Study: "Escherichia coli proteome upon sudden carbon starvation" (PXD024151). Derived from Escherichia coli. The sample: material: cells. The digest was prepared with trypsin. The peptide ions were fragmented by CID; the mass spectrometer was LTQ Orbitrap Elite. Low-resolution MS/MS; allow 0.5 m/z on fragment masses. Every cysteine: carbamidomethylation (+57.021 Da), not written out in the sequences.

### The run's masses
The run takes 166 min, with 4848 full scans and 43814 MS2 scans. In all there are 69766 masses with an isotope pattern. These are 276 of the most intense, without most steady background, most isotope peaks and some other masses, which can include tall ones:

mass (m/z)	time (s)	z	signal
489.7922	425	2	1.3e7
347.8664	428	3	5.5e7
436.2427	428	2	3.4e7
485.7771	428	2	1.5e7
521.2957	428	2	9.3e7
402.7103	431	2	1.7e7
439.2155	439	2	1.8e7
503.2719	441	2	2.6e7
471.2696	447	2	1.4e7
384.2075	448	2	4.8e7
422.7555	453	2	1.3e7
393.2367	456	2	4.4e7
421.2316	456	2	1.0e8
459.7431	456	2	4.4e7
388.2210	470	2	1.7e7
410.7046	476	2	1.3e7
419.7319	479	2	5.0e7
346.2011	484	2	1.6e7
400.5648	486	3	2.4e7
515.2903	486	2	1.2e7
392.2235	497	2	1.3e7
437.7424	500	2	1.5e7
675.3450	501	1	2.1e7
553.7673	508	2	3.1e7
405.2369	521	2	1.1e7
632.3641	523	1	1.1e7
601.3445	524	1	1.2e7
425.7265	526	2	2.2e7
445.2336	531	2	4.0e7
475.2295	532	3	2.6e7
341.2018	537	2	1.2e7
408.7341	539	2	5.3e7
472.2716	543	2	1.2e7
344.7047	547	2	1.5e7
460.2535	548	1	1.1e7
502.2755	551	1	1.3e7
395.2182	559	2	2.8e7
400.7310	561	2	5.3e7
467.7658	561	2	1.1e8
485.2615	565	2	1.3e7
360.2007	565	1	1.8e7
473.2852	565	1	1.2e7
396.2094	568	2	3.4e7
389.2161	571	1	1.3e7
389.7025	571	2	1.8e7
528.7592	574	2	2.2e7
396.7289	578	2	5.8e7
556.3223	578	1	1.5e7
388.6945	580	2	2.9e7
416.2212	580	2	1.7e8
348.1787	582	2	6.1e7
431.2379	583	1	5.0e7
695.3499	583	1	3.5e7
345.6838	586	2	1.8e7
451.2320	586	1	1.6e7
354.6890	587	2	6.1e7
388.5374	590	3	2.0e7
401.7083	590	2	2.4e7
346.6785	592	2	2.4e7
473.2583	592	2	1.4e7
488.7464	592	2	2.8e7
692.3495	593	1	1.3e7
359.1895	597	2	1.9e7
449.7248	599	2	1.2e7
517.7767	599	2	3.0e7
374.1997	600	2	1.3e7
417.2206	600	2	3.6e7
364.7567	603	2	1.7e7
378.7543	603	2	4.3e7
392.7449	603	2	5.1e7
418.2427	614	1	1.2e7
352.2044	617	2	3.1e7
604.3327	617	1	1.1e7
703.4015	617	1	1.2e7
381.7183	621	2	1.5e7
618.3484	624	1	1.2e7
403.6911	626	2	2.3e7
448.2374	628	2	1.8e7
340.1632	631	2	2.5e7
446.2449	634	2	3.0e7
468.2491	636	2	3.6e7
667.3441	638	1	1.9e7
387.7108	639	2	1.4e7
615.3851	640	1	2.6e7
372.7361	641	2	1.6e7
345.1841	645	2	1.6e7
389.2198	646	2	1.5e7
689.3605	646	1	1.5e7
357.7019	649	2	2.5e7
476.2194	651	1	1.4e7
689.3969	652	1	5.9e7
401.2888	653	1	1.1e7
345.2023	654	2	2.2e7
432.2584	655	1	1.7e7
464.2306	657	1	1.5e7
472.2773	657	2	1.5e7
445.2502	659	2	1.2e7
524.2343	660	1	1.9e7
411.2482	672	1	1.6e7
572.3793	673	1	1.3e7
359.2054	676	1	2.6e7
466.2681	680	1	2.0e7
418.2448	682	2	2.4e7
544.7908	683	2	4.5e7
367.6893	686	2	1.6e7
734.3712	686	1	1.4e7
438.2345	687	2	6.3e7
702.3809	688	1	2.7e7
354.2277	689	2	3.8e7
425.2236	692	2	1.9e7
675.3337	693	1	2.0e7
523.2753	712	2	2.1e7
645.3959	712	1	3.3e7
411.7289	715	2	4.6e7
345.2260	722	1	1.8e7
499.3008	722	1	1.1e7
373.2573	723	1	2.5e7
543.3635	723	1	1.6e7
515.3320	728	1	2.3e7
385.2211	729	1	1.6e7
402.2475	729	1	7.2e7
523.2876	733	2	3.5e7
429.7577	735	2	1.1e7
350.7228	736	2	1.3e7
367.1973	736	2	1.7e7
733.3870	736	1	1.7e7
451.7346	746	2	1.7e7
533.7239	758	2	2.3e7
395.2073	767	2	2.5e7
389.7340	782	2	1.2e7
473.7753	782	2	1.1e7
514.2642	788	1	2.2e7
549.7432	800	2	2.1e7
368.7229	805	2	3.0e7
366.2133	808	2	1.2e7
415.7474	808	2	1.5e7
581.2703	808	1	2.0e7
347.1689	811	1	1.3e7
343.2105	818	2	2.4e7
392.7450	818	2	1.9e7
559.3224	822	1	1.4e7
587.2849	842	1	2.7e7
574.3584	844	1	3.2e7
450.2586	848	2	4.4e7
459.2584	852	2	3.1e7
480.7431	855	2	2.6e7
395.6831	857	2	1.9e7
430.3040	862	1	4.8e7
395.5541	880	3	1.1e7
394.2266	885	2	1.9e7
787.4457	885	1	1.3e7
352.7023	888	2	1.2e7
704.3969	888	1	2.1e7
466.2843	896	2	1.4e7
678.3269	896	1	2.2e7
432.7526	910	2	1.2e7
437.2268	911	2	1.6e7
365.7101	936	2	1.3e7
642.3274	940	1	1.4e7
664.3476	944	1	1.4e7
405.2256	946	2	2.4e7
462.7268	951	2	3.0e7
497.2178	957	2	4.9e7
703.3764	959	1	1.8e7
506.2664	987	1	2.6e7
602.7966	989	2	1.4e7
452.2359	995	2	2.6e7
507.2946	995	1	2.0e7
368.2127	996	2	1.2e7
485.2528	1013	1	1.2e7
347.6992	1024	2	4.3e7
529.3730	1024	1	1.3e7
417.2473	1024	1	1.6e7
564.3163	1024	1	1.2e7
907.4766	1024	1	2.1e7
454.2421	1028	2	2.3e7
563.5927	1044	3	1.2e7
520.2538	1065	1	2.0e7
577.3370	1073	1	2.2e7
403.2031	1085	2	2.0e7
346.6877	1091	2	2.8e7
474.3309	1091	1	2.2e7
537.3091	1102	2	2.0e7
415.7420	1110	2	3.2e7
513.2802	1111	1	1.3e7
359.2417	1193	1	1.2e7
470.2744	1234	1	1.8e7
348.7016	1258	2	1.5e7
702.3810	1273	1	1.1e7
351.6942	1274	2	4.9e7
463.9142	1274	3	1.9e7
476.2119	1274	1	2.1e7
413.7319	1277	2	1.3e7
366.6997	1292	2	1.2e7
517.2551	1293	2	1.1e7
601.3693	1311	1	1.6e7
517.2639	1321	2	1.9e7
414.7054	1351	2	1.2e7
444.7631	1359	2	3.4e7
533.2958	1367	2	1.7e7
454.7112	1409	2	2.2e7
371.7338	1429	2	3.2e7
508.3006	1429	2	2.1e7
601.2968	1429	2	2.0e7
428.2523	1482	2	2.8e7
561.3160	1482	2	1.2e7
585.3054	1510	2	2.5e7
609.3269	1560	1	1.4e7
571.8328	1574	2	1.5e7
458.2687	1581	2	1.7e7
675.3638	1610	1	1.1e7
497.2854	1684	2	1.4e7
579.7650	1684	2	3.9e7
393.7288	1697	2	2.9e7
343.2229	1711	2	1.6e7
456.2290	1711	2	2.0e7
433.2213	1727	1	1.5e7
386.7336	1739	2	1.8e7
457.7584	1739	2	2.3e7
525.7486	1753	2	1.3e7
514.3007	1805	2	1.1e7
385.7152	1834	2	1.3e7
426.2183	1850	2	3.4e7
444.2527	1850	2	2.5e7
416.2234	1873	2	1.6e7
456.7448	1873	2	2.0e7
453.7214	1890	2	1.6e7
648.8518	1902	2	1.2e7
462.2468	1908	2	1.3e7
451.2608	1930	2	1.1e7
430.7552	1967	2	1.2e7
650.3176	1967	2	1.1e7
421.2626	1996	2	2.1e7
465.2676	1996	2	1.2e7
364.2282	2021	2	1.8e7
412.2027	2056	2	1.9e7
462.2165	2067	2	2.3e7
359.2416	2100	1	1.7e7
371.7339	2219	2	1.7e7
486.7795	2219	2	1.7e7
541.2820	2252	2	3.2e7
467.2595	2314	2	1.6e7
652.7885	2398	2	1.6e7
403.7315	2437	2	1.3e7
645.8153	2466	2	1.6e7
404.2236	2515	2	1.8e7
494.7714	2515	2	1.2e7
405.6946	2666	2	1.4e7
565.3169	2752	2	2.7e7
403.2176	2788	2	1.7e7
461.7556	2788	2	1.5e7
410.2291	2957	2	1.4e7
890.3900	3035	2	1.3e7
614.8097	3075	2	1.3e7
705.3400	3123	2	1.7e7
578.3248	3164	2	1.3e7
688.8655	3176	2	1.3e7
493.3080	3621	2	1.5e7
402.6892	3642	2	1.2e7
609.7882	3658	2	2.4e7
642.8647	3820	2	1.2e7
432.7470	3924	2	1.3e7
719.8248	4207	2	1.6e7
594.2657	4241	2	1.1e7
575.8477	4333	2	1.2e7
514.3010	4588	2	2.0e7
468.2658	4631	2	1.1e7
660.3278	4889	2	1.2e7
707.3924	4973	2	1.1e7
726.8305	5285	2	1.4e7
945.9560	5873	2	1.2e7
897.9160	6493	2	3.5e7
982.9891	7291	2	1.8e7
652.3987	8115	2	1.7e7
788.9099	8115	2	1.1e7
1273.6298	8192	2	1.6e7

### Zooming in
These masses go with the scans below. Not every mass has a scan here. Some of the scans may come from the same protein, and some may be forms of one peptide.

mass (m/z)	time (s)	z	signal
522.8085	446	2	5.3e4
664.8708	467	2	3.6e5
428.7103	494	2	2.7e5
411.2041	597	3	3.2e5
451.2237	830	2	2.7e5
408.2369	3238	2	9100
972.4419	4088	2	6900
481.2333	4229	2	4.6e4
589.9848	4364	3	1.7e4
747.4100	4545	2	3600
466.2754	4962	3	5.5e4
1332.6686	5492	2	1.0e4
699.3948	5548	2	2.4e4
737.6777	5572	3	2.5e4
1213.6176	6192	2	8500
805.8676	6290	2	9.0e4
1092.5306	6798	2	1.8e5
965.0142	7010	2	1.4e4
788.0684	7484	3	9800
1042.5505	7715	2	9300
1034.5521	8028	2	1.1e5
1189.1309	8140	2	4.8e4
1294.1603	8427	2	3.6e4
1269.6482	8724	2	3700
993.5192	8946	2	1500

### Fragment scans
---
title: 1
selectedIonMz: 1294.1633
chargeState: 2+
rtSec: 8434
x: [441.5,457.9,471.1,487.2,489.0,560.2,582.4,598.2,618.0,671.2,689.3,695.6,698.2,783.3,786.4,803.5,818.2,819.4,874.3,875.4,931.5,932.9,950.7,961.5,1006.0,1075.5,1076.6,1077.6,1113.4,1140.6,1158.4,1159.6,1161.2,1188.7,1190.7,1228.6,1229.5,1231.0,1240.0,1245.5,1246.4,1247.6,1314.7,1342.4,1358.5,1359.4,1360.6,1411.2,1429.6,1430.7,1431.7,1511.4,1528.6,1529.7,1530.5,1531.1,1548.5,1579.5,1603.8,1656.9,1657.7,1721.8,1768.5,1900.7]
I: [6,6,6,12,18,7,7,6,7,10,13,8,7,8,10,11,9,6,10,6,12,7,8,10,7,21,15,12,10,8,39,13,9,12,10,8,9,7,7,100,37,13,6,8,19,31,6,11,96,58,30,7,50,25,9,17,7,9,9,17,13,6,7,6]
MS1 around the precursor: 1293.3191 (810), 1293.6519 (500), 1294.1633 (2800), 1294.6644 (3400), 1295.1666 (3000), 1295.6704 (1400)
Peak assignments:
y12	1245.5
y14	1429.6
y14 iso1	1430.7
y15	1528.6
b10	1158.4
y12 iso1	1246.4
y15 iso1	1529.7
y10	1075.5
y13	1358.5
y4	489.0
y16	1656.9
y10 iso1	1076.6
y6 or b6	689.3
y16 iso1	1657.7
b10 iso1	1159.6
y11	1188.7
b8	931.5
y7	803.5
b6-H2O or y6-H2O	671.2
y9	961.5
y7-NH3	786.4
y8	874.3
b7	818.2
b11	1229.5
y12-NH3	1228.6
b12	1342.4
b10-H2O	1140.6
b5	560.2
y4-H2O	471.1
y8 iso1	875.4
Ranking:
* [-17.0265]-QAFDDEELKVALGLNSANSINISR, probability 99%
Protein: Threonine synthase (thrC, P00934)

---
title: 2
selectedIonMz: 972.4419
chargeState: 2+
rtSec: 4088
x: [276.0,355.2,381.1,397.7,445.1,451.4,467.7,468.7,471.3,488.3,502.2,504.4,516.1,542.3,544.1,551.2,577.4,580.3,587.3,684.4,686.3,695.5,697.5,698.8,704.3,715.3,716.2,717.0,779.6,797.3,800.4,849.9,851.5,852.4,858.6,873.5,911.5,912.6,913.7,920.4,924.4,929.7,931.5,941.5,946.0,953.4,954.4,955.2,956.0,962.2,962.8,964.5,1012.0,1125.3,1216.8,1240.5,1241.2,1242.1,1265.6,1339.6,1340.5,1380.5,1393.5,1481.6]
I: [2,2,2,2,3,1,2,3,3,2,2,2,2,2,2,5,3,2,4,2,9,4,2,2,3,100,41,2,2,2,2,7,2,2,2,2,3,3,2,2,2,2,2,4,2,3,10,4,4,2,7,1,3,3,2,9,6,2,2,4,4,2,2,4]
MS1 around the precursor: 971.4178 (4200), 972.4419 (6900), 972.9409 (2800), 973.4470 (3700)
Peak assignments:
b7-H2O	686.3
y10	1240.5
y4	551.2
y11	1339.6
y13	1481.6
y11 iso1	1340.5
b6-H2O	587.3
b7	704.3
y9	1125.3
b4-H2O	445.1
b5-H2O	516.1
Ranking:
* ELGYAAVDDETTQQTM[+15.9949]R, probability 90%
Protein: Threonine synthase (thrC, P00934)

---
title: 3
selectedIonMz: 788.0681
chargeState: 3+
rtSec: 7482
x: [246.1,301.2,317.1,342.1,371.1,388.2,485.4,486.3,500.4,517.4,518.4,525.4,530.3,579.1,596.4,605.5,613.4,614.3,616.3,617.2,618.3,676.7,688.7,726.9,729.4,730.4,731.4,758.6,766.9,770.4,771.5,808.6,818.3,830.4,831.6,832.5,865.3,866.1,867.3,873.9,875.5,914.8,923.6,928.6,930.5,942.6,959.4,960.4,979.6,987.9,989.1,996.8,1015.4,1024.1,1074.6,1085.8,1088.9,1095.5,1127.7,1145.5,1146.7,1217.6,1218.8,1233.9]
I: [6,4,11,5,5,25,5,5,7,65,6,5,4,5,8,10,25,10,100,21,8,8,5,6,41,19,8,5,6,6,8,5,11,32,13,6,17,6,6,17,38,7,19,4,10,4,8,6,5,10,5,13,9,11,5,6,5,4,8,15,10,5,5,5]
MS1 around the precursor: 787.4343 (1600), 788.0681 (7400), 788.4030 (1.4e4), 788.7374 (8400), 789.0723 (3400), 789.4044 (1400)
Peak assignments:
y6	616.3
y5	517.4
y7	729.4
y17++	875.5
y8	830.4
y4	388.2
y6 iso1	617.2
y7 iso1	730.4
b17++	923.6
b16++	873.9
y11	1145.5
y8 iso1	831.6
y19++	996.8
y3	317.1
y11 iso1	1146.7
y18-H2O++	930.5
y9	959.4
b14++	766.9
y2	246.1
y5 iso1	518.4
y9 iso1	960.4
b11	1217.6
y10	1074.6
b4	485.4
y9-NH3	942.6
Ranking:
* ALWNQPAGHLEADETLVEAAAR, probability 99%
Protein: Phosphatase NudJ (nudJ, P0AEI8)

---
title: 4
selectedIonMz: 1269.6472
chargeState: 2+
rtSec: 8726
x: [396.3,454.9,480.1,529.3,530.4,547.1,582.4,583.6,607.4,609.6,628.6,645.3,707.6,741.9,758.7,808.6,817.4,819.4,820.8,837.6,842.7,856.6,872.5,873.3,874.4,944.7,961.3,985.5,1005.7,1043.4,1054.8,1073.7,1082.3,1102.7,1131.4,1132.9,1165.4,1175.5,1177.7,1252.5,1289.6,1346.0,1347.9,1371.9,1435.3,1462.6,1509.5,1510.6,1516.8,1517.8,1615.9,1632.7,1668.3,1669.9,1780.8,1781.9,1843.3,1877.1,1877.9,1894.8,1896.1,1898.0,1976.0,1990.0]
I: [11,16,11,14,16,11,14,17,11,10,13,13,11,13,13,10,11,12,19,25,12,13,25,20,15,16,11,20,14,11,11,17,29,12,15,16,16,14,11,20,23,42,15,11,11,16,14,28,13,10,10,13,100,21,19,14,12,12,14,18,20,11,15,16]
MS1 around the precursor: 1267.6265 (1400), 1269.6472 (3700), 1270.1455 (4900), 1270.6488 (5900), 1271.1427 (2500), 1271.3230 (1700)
Peak assignments:
y12	1346.0
y7 or b9	872.5
y8	985.5
y17	1894.8
y18-H2O	1990.0
y4	529.3
b12-H2O	1175.5
y5	628.6
Ranking:
* GNSGNTLDLGTYGTTTLDEVRQII, probability 90%
Protein: Basal-body rod modification protein FlgD (flgD, P75936)

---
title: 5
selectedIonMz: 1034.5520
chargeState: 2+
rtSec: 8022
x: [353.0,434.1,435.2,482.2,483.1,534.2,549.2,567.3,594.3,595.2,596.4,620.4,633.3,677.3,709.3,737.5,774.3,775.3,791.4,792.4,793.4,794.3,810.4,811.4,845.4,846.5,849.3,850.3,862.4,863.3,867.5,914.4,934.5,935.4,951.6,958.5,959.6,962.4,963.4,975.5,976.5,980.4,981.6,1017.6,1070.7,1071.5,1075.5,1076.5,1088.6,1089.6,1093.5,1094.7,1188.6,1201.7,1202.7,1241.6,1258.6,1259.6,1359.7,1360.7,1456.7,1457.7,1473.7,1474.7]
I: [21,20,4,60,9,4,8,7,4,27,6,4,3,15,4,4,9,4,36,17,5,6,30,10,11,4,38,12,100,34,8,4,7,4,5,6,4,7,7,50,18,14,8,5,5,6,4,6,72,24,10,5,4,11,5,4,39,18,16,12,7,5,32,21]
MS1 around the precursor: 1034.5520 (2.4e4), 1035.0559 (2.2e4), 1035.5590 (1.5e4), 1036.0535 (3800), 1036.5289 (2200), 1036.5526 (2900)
Peak assignments:
y8	862.4
y10	1088.6
b4	482.2
y9	975.5
y12	1258.6
b8-H2O	849.3
y7	791.4
y8 iso1	863.3
y14	1473.7
b7	810.4
b5	595.2
y10 iso1	1089.6
y14 iso1	1474.7
b3	353.0
y3	434.1
y9 iso1	976.5
y13	1359.7
y6	677.3
b9	980.4
y13 iso1	1360.7
y11	1201.7
y8-NH3	845.4
b7 iso1	811.4
b10	1093.5
y7-NH3	774.3
b4 iso1	483.1
b8	867.5
y4	549.2
b9 iso1	981.6
b9-NH3	963.4
a5	567.3
y14-NH3	1456.7
b9-H2O	962.4
b5 iso1	596.4
y10-NH3	1071.5
y9-NH3	958.5
b10-NH3	1076.5
y10-H2O	1070.7
b10 iso1	1094.7
y11 iso1	1202.7
y14-NH3 iso1	1457.7
y12-NH3	1241.6
b6	709.3
b10-H2O	1075.5
b11-H2O	1188.6
y8-NH3 iso1	846.5
y14++	737.5
y5	620.4
y3 iso1	435.2
y9-NH3 iso1	959.6
y7-NH3 iso1	775.3
Ranking:
* [-17.0265]-QIQEINTGILIANGADMKR, probability 99%
Protein: Bifunctional protein GlmU (glmU, P0ACC8)

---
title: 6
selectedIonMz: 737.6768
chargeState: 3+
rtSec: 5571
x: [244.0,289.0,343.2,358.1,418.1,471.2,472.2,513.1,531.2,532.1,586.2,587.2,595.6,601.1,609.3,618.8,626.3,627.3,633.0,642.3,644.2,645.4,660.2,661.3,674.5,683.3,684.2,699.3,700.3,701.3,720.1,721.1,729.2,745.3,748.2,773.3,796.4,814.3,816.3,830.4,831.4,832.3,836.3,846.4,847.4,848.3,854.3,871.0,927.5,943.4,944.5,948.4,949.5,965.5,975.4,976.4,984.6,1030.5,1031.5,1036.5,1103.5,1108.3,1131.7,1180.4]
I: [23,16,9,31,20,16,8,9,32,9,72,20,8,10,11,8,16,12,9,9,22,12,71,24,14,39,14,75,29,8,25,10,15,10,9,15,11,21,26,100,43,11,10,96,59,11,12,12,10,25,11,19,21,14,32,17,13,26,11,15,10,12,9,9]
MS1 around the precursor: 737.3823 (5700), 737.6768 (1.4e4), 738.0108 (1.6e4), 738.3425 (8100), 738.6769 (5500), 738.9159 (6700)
Peak assignments:
y7	846.4
y6	699.3
y5	586.2
b12++ or y11++	683.3
y8	975.4
y3	358.1
y6 iso1	700.3
y2	244.0
y5 iso1	587.2
b9	948.4
y8 iso1	976.4
y4	471.2
b17++	984.6
b10	1108.3
b15++	871.0
y9	1103.5
b16++	927.5
b11++	618.8
Ranking:
* ANESAKDMTCQEFIDLNPK, probability 99%
Protein: Acid stress chaperone HdeB (hdeB, P0AET2)

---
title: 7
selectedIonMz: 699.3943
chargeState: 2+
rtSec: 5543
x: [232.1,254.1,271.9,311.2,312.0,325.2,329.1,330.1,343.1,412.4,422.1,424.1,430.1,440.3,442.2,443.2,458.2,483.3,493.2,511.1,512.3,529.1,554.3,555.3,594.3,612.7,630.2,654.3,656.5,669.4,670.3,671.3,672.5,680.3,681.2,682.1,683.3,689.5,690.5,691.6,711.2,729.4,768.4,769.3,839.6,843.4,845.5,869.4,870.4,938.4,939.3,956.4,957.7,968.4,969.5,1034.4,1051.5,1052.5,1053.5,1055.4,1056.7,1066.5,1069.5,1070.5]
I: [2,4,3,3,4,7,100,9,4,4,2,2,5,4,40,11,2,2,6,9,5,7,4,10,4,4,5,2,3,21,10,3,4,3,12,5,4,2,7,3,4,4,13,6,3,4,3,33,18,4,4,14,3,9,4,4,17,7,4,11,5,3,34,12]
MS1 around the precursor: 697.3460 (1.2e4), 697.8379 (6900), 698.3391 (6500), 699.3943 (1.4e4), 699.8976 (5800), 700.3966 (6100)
Peak assignments:
y3	329.1
y4	442.2
b11	1069.5
y8	869.4
y6	669.4
y8 iso1	870.4
b11-H2O	1051.5
b10	956.4
y7	768.4
b11 iso1	1070.5
y10	1055.4
y4 iso1	443.2
y5	555.3
y6 iso1	670.3
b6-H2O	511.1
y9	968.4
b6	529.1
b4-H2O	325.2
y7 iso1	769.3
b7	630.2
b5	430.1
y9 iso1	969.5
b8-H2O	711.2
b3-H2O	254.1
b8	729.4
b4	343.1
b10-NH3	939.3
b9	843.4
b10-H2O	938.4
b3	271.9
y2	232.1
Ranking:
* SPSASVTVNLLPGR, probability 99%
Protein: Flagellar M-ring protein (fliF, P25798)

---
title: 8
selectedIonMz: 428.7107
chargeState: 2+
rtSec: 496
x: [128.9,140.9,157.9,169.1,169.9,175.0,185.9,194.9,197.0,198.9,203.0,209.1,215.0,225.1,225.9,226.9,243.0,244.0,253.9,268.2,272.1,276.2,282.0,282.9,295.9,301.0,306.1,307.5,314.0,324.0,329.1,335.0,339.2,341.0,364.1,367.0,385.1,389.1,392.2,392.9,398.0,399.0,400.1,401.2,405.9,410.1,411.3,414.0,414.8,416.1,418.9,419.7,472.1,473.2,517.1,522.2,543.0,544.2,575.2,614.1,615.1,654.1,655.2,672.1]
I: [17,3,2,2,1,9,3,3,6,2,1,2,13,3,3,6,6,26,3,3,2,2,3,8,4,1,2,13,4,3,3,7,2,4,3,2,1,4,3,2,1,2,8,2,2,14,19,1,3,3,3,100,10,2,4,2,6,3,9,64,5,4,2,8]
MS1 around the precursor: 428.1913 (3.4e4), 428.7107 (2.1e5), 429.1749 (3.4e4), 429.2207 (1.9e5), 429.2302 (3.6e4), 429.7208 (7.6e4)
Peak assignments:
precursor-H2O++	419.7
y5	614.1
a2	215.0
y5++	307.5
y3	472.1
y1	175.0
y2	335.0
b2	243.0
y4	543.0
y5 iso1	615.1
b3-H2O	295.9
b3	314.0
a6	654.1
y4 iso1	544.2
b4-H2O	367.0
b5	522.2
y3 iso1	473.2
b4	385.1
Ranking:
* ELAAHCR, probability 99%
Protein: 1-acyl-sn-glycerol-3-phosphate acyltransferase (plsC, P26647)

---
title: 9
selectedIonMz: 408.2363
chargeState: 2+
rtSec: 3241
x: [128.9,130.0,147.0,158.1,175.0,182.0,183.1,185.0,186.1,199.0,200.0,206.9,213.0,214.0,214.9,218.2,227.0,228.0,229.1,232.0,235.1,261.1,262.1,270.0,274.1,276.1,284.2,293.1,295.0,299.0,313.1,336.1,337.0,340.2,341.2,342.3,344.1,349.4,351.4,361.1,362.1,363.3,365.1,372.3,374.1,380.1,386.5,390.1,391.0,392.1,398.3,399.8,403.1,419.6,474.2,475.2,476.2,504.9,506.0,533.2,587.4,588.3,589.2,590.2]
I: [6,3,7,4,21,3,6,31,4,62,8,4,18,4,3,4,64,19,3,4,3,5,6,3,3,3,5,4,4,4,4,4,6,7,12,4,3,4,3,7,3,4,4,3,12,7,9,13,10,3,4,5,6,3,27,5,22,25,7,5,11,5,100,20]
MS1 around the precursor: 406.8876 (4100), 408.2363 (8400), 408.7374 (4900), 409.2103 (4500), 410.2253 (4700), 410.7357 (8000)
Peak assignments:
y5	589.2
b2	227.0
a2	199.0
y4	476.2
y1	175.0
y5 iso1	590.2
y3	361.1
b3	340.2
y2	232.0
Ranking:
* LIIDEGR, probability 70%
* LLLDEGR, probability 30%
Mass alone cannot separate the I and L versions.
Protein: Transcriptional regulatory protein BaeR (baeR, P69228) (or a close relative)

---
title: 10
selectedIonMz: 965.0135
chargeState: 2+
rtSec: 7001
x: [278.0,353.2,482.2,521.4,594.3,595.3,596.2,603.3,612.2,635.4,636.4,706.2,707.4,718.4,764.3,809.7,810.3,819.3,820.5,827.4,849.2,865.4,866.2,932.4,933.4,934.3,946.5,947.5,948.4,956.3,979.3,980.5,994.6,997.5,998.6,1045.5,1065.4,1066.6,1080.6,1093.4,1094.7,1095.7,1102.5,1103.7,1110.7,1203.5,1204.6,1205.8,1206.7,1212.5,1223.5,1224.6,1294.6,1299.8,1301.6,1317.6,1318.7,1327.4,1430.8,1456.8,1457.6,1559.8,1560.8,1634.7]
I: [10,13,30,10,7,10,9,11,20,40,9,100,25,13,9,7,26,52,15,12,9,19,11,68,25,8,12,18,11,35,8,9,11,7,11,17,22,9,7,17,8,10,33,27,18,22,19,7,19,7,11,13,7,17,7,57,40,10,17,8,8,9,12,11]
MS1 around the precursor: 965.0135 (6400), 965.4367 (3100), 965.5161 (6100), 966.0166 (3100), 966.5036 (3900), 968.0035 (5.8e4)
Peak assignments:
y7	706.2
y9	932.4
y13	1317.6
y8	819.3
y13 iso1	1318.7
y6	635.4
precursor-H2O++	956.3
y11	1102.5
b4-NH3	482.2
y11 iso1	1103.7
b7-NH3	810.3
y9 iso1	933.4
y12	1203.5
b5	612.2
y12 iso1	1204.6
b10	1110.7
y10	1045.5
y14	1430.8
y8 iso1	820.5
b3-NH3	353.2
b7	827.4
b11	1223.5
b16-NH3	1634.7
y2	278.0
b5-NH3	595.3
b9-NH3	980.5
y6 iso1	636.4
y15	1559.8
b5-H2O	594.3
b9	997.5
b12	1294.6
Ranking:
* QIQEINTGILIANGADMK, probability 99%
Protein: Bifunctional protein GlmU (glmU, P0ACC8)

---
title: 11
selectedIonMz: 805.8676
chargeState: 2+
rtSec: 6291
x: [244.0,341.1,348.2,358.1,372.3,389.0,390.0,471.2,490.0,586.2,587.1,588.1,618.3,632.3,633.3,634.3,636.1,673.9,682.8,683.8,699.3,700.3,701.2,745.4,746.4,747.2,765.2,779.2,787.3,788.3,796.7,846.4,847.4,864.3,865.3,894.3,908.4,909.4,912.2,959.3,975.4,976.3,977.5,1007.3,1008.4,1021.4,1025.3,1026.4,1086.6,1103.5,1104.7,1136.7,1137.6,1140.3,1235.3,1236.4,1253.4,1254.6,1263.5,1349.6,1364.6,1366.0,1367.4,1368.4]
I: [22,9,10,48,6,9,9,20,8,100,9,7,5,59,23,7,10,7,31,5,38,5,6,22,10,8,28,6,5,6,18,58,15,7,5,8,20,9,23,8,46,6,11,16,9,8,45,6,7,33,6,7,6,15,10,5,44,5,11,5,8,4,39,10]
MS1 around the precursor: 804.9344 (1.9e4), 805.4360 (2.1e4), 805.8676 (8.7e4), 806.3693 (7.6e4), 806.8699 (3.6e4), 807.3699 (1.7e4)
Relative to scan 6, this peptide measures about 600.29 Da lighter. Recurring here: that scan's y2, y3, y4, y5, y6, y7, y8 and y9. Shifted by that mass: scan 6's b9 to 348.2 (b3 here).
Peak assignments:
y5	586.2
y10++	632.3
y7	846.4
y3	358.1
y8	975.4
b8	1025.3
b10	1253.4
b11	1367.4
y6	699.3
y9	1103.5
y11++	682.8
b6	765.2
b7	912.2
y2	244.0
y4	471.2
precursor-H2O++	796.7
b8-H2O	1007.3
y7 iso1	847.4
b9	1140.3
y10	1263.5
b5	636.1
b3	348.2
b11 iso1	1368.4
b8-H2O iso1	1008.4
y3-NH3 or y6-H2O++	341.1
y5 iso1	587.1
b4-H2O	490.0
y11	1364.6
b7-H2O	894.3
y11-H2O++	673.9
y9-NH3	1086.6
y8 iso1	976.3
b8 iso1	1026.4
y6 iso1	700.3
Ranking:
* DMTCQEFIDLNPK, probability 99%
Protein: Acid stress chaperone HdeB (hdeB, P0AET2)

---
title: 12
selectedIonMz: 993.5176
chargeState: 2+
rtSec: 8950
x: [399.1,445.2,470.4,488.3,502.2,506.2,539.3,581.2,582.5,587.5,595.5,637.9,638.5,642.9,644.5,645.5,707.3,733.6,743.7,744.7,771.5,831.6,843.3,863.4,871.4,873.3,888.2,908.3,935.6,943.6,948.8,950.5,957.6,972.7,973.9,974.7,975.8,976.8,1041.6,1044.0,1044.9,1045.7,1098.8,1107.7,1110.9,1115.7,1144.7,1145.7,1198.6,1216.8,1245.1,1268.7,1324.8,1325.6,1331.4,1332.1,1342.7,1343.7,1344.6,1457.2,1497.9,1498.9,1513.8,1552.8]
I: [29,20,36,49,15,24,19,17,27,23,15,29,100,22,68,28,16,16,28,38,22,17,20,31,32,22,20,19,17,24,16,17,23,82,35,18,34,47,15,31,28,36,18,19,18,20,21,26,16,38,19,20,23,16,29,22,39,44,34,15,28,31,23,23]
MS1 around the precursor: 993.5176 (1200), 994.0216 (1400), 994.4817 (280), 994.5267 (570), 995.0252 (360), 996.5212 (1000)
Peak assignments:
b7-H2O	638.5
y9	972.7
y6	644.5
y4	488.3
b14	1342.7
b5	470.4
y9 iso1	973.9
y8	871.4
y10	1044.0
b16	1498.9
b4	399.1
y6 iso1	645.5
y7	743.7
b10	943.6
b14-H2O	1324.8
y5	587.5
b8	771.5
y11	1144.7
b12	1115.7
b6-H2O	539.3
b14-H2O iso1	1325.6
Ranking:
* [-17.0265]-QGMVASVDATATQVGVDILK, probability 99%
Protein: Glutathione hydrolase proenzyme (ggt, P18956)

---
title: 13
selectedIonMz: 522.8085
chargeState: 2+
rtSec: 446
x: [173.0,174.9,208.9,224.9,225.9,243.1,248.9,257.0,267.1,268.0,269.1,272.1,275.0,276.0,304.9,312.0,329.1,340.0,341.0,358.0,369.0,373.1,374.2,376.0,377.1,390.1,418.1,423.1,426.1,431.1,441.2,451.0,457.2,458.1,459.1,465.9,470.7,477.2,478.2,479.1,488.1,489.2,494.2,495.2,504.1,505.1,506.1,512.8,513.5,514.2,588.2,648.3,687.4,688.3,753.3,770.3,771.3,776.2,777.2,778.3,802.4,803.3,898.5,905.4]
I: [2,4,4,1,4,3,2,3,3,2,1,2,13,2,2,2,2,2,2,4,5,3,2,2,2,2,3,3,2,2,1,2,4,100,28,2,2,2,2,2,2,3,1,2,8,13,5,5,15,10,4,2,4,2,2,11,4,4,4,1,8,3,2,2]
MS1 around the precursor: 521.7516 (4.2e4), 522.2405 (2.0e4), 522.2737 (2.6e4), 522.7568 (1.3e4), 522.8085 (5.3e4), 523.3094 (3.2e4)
Peak assignments:
precursor-H2O++	513.5
y2	275.0
b7	770.3
y7	802.4
b4	457.2
b2-NH3	225.9
y5	588.2
y6	687.4
b3	358.0
b7 iso1	771.3
b2	243.1
y4	489.2
y2-H2O	257.0
y7 iso1	803.3
y3-NH3	373.1
y3	390.1
b8	898.5
y6 iso1	688.3
Ranking:
* NKDVVVDKK, probability 99%
Protein: Protease 3 (ptrA, P05458)

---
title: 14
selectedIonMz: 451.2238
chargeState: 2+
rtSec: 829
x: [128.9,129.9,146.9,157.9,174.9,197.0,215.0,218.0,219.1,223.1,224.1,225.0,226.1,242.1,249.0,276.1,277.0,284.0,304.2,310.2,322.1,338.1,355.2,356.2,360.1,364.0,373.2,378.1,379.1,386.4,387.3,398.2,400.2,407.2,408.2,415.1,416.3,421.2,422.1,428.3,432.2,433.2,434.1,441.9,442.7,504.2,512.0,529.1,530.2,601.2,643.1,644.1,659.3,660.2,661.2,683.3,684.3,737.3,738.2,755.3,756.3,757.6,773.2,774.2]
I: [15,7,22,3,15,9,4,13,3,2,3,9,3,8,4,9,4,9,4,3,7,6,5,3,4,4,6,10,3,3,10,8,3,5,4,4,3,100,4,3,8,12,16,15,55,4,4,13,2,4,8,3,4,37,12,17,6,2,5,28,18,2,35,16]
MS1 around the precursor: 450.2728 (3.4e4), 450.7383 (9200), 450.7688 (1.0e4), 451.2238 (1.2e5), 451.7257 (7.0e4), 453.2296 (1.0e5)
Peak assignments:
y5	660.2
y6	773.2
b6	755.3
y1	146.9
y6 iso1	774.2
y1-H2O	128.9
y4	529.1
y5 iso1	661.2
y6++	387.3
b2-NH3	225.0
y2	284.0
y3	398.2
y5-NH3	643.1
b2	242.1
b3	373.2
b3-H2O	355.2
b6-NH3	738.2
b4	504.2
b5-NH3	601.2
b2-H2O	224.1
y5-NH3 iso1	644.1
b6-H2O	737.3
y4 iso1	530.2
Ranking:
* KLMMNHQ, probability 99%
Protein: Threonine synthase (thrC, P00934)

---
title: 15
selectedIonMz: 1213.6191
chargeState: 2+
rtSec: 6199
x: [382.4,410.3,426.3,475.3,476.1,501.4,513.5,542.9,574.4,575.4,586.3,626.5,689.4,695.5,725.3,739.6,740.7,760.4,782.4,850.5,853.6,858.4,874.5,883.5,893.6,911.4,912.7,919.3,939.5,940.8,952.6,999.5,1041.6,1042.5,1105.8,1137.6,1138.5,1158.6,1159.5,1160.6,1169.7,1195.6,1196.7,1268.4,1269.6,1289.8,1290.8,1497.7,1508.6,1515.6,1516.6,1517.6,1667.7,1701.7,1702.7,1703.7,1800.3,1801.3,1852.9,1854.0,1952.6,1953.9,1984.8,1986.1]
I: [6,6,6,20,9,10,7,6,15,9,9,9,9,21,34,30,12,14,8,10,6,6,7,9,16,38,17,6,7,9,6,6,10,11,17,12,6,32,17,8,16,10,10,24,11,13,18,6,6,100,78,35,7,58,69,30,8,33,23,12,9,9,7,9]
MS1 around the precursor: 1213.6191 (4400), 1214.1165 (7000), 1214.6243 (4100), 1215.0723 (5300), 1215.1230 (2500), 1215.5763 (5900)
Peak assignments:
y14	1515.6
y14 iso1	1516.6
y16 iso1	1702.7
y16	1701.7
b9	911.4
b7	725.3
y11	1158.6
b18	1852.9
y4	475.3
y11 iso1	1159.5
y21++	1105.8
b9-H2O	893.6
y5	574.4
y7	760.4
y12	1289.8
b11	1137.6
b18 iso1	1854.0
y20++	1041.6
b6	626.5
a9	883.5
y6	689.4
b8	782.4
b5	513.5
b11 iso1	1138.5
y14-H2O	1497.7
Ranking:
* SEKPAIVGEPEMPSTIADVAQEK, probability 99%
Protein: Dihydrofolate synthase/folylpolyglutamate synthase (folC, P08192)

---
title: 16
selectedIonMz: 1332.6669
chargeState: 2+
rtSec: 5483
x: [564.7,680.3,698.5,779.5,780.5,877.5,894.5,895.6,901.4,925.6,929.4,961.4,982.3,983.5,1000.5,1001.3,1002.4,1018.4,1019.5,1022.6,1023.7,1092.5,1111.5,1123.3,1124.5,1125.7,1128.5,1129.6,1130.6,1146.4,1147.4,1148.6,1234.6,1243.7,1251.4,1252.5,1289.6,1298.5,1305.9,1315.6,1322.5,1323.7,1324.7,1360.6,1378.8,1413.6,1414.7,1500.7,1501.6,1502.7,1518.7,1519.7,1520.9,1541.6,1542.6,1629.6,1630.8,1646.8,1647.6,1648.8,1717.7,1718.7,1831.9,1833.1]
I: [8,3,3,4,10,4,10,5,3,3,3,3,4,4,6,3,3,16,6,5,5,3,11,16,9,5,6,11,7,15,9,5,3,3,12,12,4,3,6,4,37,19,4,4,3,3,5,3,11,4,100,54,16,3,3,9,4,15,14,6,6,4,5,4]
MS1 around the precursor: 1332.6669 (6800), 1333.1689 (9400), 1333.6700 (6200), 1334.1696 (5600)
Peak assignments:
y13	1518.7
y13 iso1	1519.7
y11	1322.5
precursor-H2O++	1323.7
b10	1018.4
y9	1123.3
y14	1646.8
b11	1146.4
y10	1251.4
y10 iso1	1252.5
y13-NH3	1501.6
b11-NH3	1129.6
y7	894.5
y6	780.5
y9 iso1	1124.5
y14-NH3	1629.6
b11 iso1	1147.4
b11-NH3 iso1	1130.6
b11-H2O	1128.5
b10 iso1	1019.5
b10-H2O	1000.5
y15	1717.7
y16	1831.9
y8	1022.6
y7 iso1	895.6
y13-NH3 iso1	1502.7
y15 iso1	1718.7
y7-NH3	877.5
y14-NH3 iso1	1630.8
y16 iso1	1833.1
b9-H2O	929.4
y13-H2O	1500.7
y10-NH3	1234.6
b14	1413.6
b15 iso1	1542.6
b15	1541.6
Ranking:
* SVSTLESENAQPVAQTQNSELIYR, probability 99%
Protein: Xanthine permease XanP (xanP, P0AGN1)

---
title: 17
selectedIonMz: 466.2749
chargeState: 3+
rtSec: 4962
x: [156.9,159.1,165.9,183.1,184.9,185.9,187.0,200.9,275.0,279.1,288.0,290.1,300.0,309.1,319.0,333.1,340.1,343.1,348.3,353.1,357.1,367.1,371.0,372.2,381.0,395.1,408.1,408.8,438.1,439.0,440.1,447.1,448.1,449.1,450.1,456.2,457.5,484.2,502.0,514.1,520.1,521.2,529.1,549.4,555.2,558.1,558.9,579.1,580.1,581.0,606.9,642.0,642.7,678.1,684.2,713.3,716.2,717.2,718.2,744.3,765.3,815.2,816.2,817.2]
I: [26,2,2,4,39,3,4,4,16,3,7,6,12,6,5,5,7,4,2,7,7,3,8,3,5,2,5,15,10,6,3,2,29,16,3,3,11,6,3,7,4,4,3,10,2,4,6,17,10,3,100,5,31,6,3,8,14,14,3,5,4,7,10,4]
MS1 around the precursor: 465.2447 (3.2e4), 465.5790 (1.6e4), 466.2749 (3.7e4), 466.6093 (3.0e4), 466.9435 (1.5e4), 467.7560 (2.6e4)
Peak assignments:
y11++	606.9
b2	184.9
y12++	642.7
b9++ or y8-H2O++	448.1
y2	275.0
b3	300.0
y8++	457.5
y10++	549.4
b4	371.0
y6	713.3
b4-H2O	353.1
y6++	357.1
b5	484.2
b7	684.2
b4 iso1	372.2
b6	555.2
Ranking:
* LADAIAEPLLDKK, probability 99%
Protein: Protease 3 (ptrA, P05458)

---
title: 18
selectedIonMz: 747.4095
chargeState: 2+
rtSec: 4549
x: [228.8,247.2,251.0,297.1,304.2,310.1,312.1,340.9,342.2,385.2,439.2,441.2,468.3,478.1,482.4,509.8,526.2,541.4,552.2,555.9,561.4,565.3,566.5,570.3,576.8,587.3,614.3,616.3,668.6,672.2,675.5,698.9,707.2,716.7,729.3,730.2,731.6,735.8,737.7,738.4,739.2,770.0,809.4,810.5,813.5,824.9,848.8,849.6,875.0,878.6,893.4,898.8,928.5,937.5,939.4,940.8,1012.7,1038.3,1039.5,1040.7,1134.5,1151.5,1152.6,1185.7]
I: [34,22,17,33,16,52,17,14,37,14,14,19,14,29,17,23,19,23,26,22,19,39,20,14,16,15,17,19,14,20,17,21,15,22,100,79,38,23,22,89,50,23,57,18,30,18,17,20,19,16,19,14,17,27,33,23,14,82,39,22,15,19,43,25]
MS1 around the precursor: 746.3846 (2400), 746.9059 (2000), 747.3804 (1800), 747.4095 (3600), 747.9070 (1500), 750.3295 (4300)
Peak assignments:
precursor-H2O++	738.4
y9	1038.3
y7	809.4
y2	310.1
y5	565.3
y9 iso1	1039.5
b4	342.2
b8	813.5
y8	937.5
y10	1151.5
y7 iso1	810.5
b9	928.5
y10-NH3	1134.5
Ranking:
* NGGLITKEDLAAYK picked at isotope +1, probability 99%
Protein: Glutathione hydrolase proenzyme (ggt, P18956)

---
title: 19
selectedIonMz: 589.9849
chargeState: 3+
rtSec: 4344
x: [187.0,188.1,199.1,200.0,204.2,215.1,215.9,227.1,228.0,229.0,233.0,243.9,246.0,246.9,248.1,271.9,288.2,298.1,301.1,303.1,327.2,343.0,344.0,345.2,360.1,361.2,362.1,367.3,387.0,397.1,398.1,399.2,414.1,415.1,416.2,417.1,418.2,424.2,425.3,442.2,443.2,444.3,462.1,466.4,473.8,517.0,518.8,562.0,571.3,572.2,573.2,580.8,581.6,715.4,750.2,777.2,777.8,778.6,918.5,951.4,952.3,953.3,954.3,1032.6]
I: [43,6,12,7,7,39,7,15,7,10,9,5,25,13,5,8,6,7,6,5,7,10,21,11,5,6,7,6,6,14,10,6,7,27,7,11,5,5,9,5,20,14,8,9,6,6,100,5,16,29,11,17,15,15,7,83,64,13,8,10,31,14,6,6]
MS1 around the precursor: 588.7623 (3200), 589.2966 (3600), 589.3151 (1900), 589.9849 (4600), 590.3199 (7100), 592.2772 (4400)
Peak assignments:
y14+++	518.8
y14++	777.2
a2	187.0
b2	215.1
y7++	425.3
b10	1032.6
b10++	517.0
y8++	473.8
Ranking:
* TLPDGKPLPLSNEQMK, probability 90%
Protein: Flagellar M-ring protein (fliF, P25798)

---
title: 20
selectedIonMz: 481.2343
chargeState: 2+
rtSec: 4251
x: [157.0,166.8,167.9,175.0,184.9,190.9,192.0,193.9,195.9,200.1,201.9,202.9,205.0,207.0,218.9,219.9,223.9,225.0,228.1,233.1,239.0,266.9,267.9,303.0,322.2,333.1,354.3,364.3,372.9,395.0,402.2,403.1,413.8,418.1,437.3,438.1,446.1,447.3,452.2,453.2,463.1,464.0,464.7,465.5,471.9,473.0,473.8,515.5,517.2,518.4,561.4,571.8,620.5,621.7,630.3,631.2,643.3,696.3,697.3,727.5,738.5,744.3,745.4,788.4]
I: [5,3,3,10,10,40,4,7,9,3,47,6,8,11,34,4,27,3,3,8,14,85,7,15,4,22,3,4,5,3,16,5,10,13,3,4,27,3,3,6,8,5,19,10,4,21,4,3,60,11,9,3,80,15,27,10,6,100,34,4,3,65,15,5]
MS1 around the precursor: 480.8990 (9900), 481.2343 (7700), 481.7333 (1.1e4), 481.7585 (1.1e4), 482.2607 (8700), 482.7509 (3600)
Peak assignments: no ion series assigned
Ranking: unassigned

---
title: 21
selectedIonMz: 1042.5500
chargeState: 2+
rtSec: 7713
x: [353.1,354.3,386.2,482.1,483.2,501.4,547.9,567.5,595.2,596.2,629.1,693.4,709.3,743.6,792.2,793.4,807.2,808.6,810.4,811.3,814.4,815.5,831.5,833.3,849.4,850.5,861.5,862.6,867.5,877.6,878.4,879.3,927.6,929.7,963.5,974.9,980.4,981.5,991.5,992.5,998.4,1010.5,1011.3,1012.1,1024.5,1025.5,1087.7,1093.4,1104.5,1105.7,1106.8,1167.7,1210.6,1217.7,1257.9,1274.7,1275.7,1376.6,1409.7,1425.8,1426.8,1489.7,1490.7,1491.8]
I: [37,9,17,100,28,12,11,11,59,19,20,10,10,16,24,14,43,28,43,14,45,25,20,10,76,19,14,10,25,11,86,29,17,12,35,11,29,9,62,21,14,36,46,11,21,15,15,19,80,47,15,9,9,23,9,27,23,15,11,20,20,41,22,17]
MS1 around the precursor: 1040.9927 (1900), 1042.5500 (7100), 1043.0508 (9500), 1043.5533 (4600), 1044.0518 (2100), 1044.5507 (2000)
Against scan 5, the neutral mass is about 16.00 Da heavier. The peaks in common include that scan's b3, b4, b5, b6, b7, b8, b9 and b10. Shifted by that mass: that scan's y6 to 693.4, y7 to 807.2, y8 to 878.4, y9 to 991.5, y10 to 1104.5.
Peak assignments:
b4	482.1
y8	878.4
y10	1104.5
b8-H2O	849.4
y9	991.5
b5	595.2
y10 iso1	1105.7
y7	807.2
b7	810.4
y14	1489.7
b3	353.1
b9	980.4
y8 iso1	879.3
b4 iso1	483.2
y12	1274.7
b8	867.5
y12 iso1	1275.7
y11	1217.7
y14 iso1	1490.7
y9 iso1	992.5
b10	1093.4
b5 iso1	596.2
b8-H2O iso1	850.5
b7 iso1	811.3
y6	693.4
b6	709.3
b3 iso1	354.3
b9 iso1	981.5
Ranking:
* [-17.0265]-QIQEINTGILIANGADM[+15.9949]KR, probability 99%
Protein: Bifunctional protein GlmU (glmU, P0ACC8)

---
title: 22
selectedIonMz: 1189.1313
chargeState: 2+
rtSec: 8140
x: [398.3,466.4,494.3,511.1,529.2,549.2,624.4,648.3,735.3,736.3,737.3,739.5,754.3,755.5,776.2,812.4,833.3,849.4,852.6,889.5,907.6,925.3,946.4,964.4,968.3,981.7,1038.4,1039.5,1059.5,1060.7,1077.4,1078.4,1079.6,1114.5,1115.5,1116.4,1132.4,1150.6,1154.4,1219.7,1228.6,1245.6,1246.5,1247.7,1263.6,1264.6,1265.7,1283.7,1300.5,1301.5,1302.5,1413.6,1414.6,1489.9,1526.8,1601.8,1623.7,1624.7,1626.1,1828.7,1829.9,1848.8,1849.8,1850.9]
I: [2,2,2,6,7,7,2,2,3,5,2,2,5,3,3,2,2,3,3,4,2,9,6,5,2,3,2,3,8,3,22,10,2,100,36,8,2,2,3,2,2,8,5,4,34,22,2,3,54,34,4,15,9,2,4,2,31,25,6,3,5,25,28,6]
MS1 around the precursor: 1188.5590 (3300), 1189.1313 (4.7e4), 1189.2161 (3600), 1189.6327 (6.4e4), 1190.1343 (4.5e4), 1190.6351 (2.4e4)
Peak assignments:
y10	1114.5
y11	1300.5
y10 iso1	1115.5
y11 iso1	1301.5
b11	1263.6
y14	1623.7
y16 iso1	1849.8
y16	1848.8
y14 iso1	1624.7
b10	1077.4
b11 iso1	1264.6
y12	1413.6
b10 iso1	1078.4
y16++	925.3
y12 iso1	1414.6
b10-H2O	1059.5
b11-H2O	1245.6
y5	549.2
b5	529.2
b9-H2O	946.4
b5-H2O	511.1
b7	754.3
b7-H2O	736.3
b9	964.4
y13	1526.8
y8	889.5
y11-NH3	1283.7
y7	776.2
b8-H2O	833.3
y6	648.3
b14	1601.8
Ranking:
* TAQDLPQPLLWPQLQVSEGEK, probability 99%
Protein: Lipopolysaccharide heptosyltransferase 2 (waaF, P37692)

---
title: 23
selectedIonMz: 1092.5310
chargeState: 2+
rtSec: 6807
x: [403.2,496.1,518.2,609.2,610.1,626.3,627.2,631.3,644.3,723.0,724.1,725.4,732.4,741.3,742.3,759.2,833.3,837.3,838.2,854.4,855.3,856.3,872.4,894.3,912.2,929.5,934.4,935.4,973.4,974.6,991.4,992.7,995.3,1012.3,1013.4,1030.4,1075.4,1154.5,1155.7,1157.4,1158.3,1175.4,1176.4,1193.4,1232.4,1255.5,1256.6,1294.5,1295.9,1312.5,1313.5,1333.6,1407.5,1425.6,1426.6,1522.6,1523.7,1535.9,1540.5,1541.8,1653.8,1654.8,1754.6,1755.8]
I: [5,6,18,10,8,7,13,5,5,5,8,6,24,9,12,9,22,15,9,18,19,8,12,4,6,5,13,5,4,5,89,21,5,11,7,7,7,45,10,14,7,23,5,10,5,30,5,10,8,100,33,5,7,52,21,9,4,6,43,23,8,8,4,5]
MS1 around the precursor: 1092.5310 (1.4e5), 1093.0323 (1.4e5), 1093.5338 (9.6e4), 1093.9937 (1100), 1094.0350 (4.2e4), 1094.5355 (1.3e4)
Relative to scan 4, this peptide measures about 354.23 Da lighter. Shifted by that mass: that scan's y8 to 631.3 (y5 here), y12 to 991.4 (y9 here), y17 to 1540.5 (y14 here).
Peak assignments:
y12	1312.5
y9	991.4
y13	1425.6
y10	1154.5
y14	1540.5
y12 iso1	1313.5
y11	1255.5
y6	732.4
b12-H2O	1175.4
y7	833.3
y13 iso1	1426.6
b9-NH3	855.3
b9-H2O	854.4
y4	518.2
y8	934.4
b7-NH3	627.2
b9	872.4
b8-NH3	742.3
b11-H2O	1012.3
y10 iso1	1155.7
b12	1193.4
y12-H2O	1294.5
b8-H2O	741.3
b8	759.2
y14-H2O	1522.6
y15 iso1	1654.8
y15	1653.8
b9-NH3 iso1	856.3
b7-H2O	626.3
y13-H2O	1407.5
b11	1030.4
b10-NH3	912.2
b10	929.5
b14-H2O	1333.6
y11 iso1	1256.6
y8 iso1	935.4
y5	631.3
b7	644.3
b13-H2O	1232.4
y3	403.2
y9-H2O	973.4
Ranking:
* GNSGNTLDLGTYGTTTLDEVR, probability 99%
Protein: Basal-body rod modification protein FlgD (flgD, P75936)

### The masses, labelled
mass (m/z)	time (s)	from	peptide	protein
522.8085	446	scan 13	NKDVVVDKK	ptrA
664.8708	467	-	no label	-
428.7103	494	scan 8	ELAAHCR	plsC
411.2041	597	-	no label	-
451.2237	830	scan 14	KLMMNHQ	thrC
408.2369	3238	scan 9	LIIDEGR (I or L uncertain)	baeR (or a close relative)
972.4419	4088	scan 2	ELGYAAVDDETTQQTM[+15.9949]R	thrC
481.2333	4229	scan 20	no label	-
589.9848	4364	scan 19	TLPDGKPLPLSNEQMK	fliF
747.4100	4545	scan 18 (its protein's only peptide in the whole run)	NGGLITKEDLAAYK picked at isotope +1	ggt (rests on one peptide)
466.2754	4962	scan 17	LADAIAEPLLDKK	ptrA
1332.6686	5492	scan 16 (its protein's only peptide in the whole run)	SVSTLESENAQPVAQTQNSELIYR	xanP (rests on one peptide)
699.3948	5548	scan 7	SPSASVTVNLLPGR	fliF
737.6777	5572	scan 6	ANESAKDMTCQEFIDLNPK	hdeB
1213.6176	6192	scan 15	SEKPAIVGEPEMPSTIADVAQEK	folC
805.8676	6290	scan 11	DMTCQEFIDLNPK	hdeB
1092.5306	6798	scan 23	GNSGNTLDLGTYGTTTLDEVR	flgD
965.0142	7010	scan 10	QIQEINTGILIANGADMK	glmU
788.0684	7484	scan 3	ALWNQPAGHLEADETLVEAAAR	nudJ
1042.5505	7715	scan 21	[-17.0265]-QIQEINTGILIANGADM[+15.9949]KR	glmU
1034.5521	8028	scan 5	[-17.0265]-QIQEINTGILIANGADMKR	glmU
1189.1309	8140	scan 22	TAQDLPQPLLWPQLQVSEGEK	waaF
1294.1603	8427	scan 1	[-17.0265]-QAFDDEELKVALGLNSANSINISR	thrC
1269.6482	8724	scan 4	GNSGNTLDLGTYGTTTLDEVRQII	flgD
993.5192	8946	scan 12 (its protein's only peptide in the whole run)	[-17.0265]-QGMVASVDATATQVGVDILK	ggt (rests on one peptide)

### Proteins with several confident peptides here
- Scans 1, 2 and 14: 3 peptides of Threonine synthase (thrC, P00934). These scans cover residues 195-218, 325-341 and 422-428 of its 428 residues.
- Scans 4 and 23: 2 peptides of Basal-body rod modification protein FlgD (flgD, P75936). These scans cover residues 208-231 of its 231 residues.
- Scans 5, 10 and 21: 2 peptides of Bifunctional protein GlmU (glmU, P0ACC8). These scans cover residues 164-182 of its 456 residues.
- Scans 6 and 11: 2 peptides of Acid stress chaperone HdeB (hdeB, P0AET2). These scans cover residues 30-48 of its 108 residues.
- Scans 7 and 19: 2 peptides of Flagellar M-ring protein (fliF, P25798). These scans cover residues 168-181 and 387-402 of its 552 residues.
- Scans 12 and 18: 2 peptides of Glutathione hydrolase proenzyme (ggt, P18956). These scans cover residues 48-67 and 258-271 of its 580 residues.
- Scans 13 and 17: 2 peptides of Protease 3 (ptrA, P05458). These scans cover residues 145-157 and 734-742 of its 962 residues.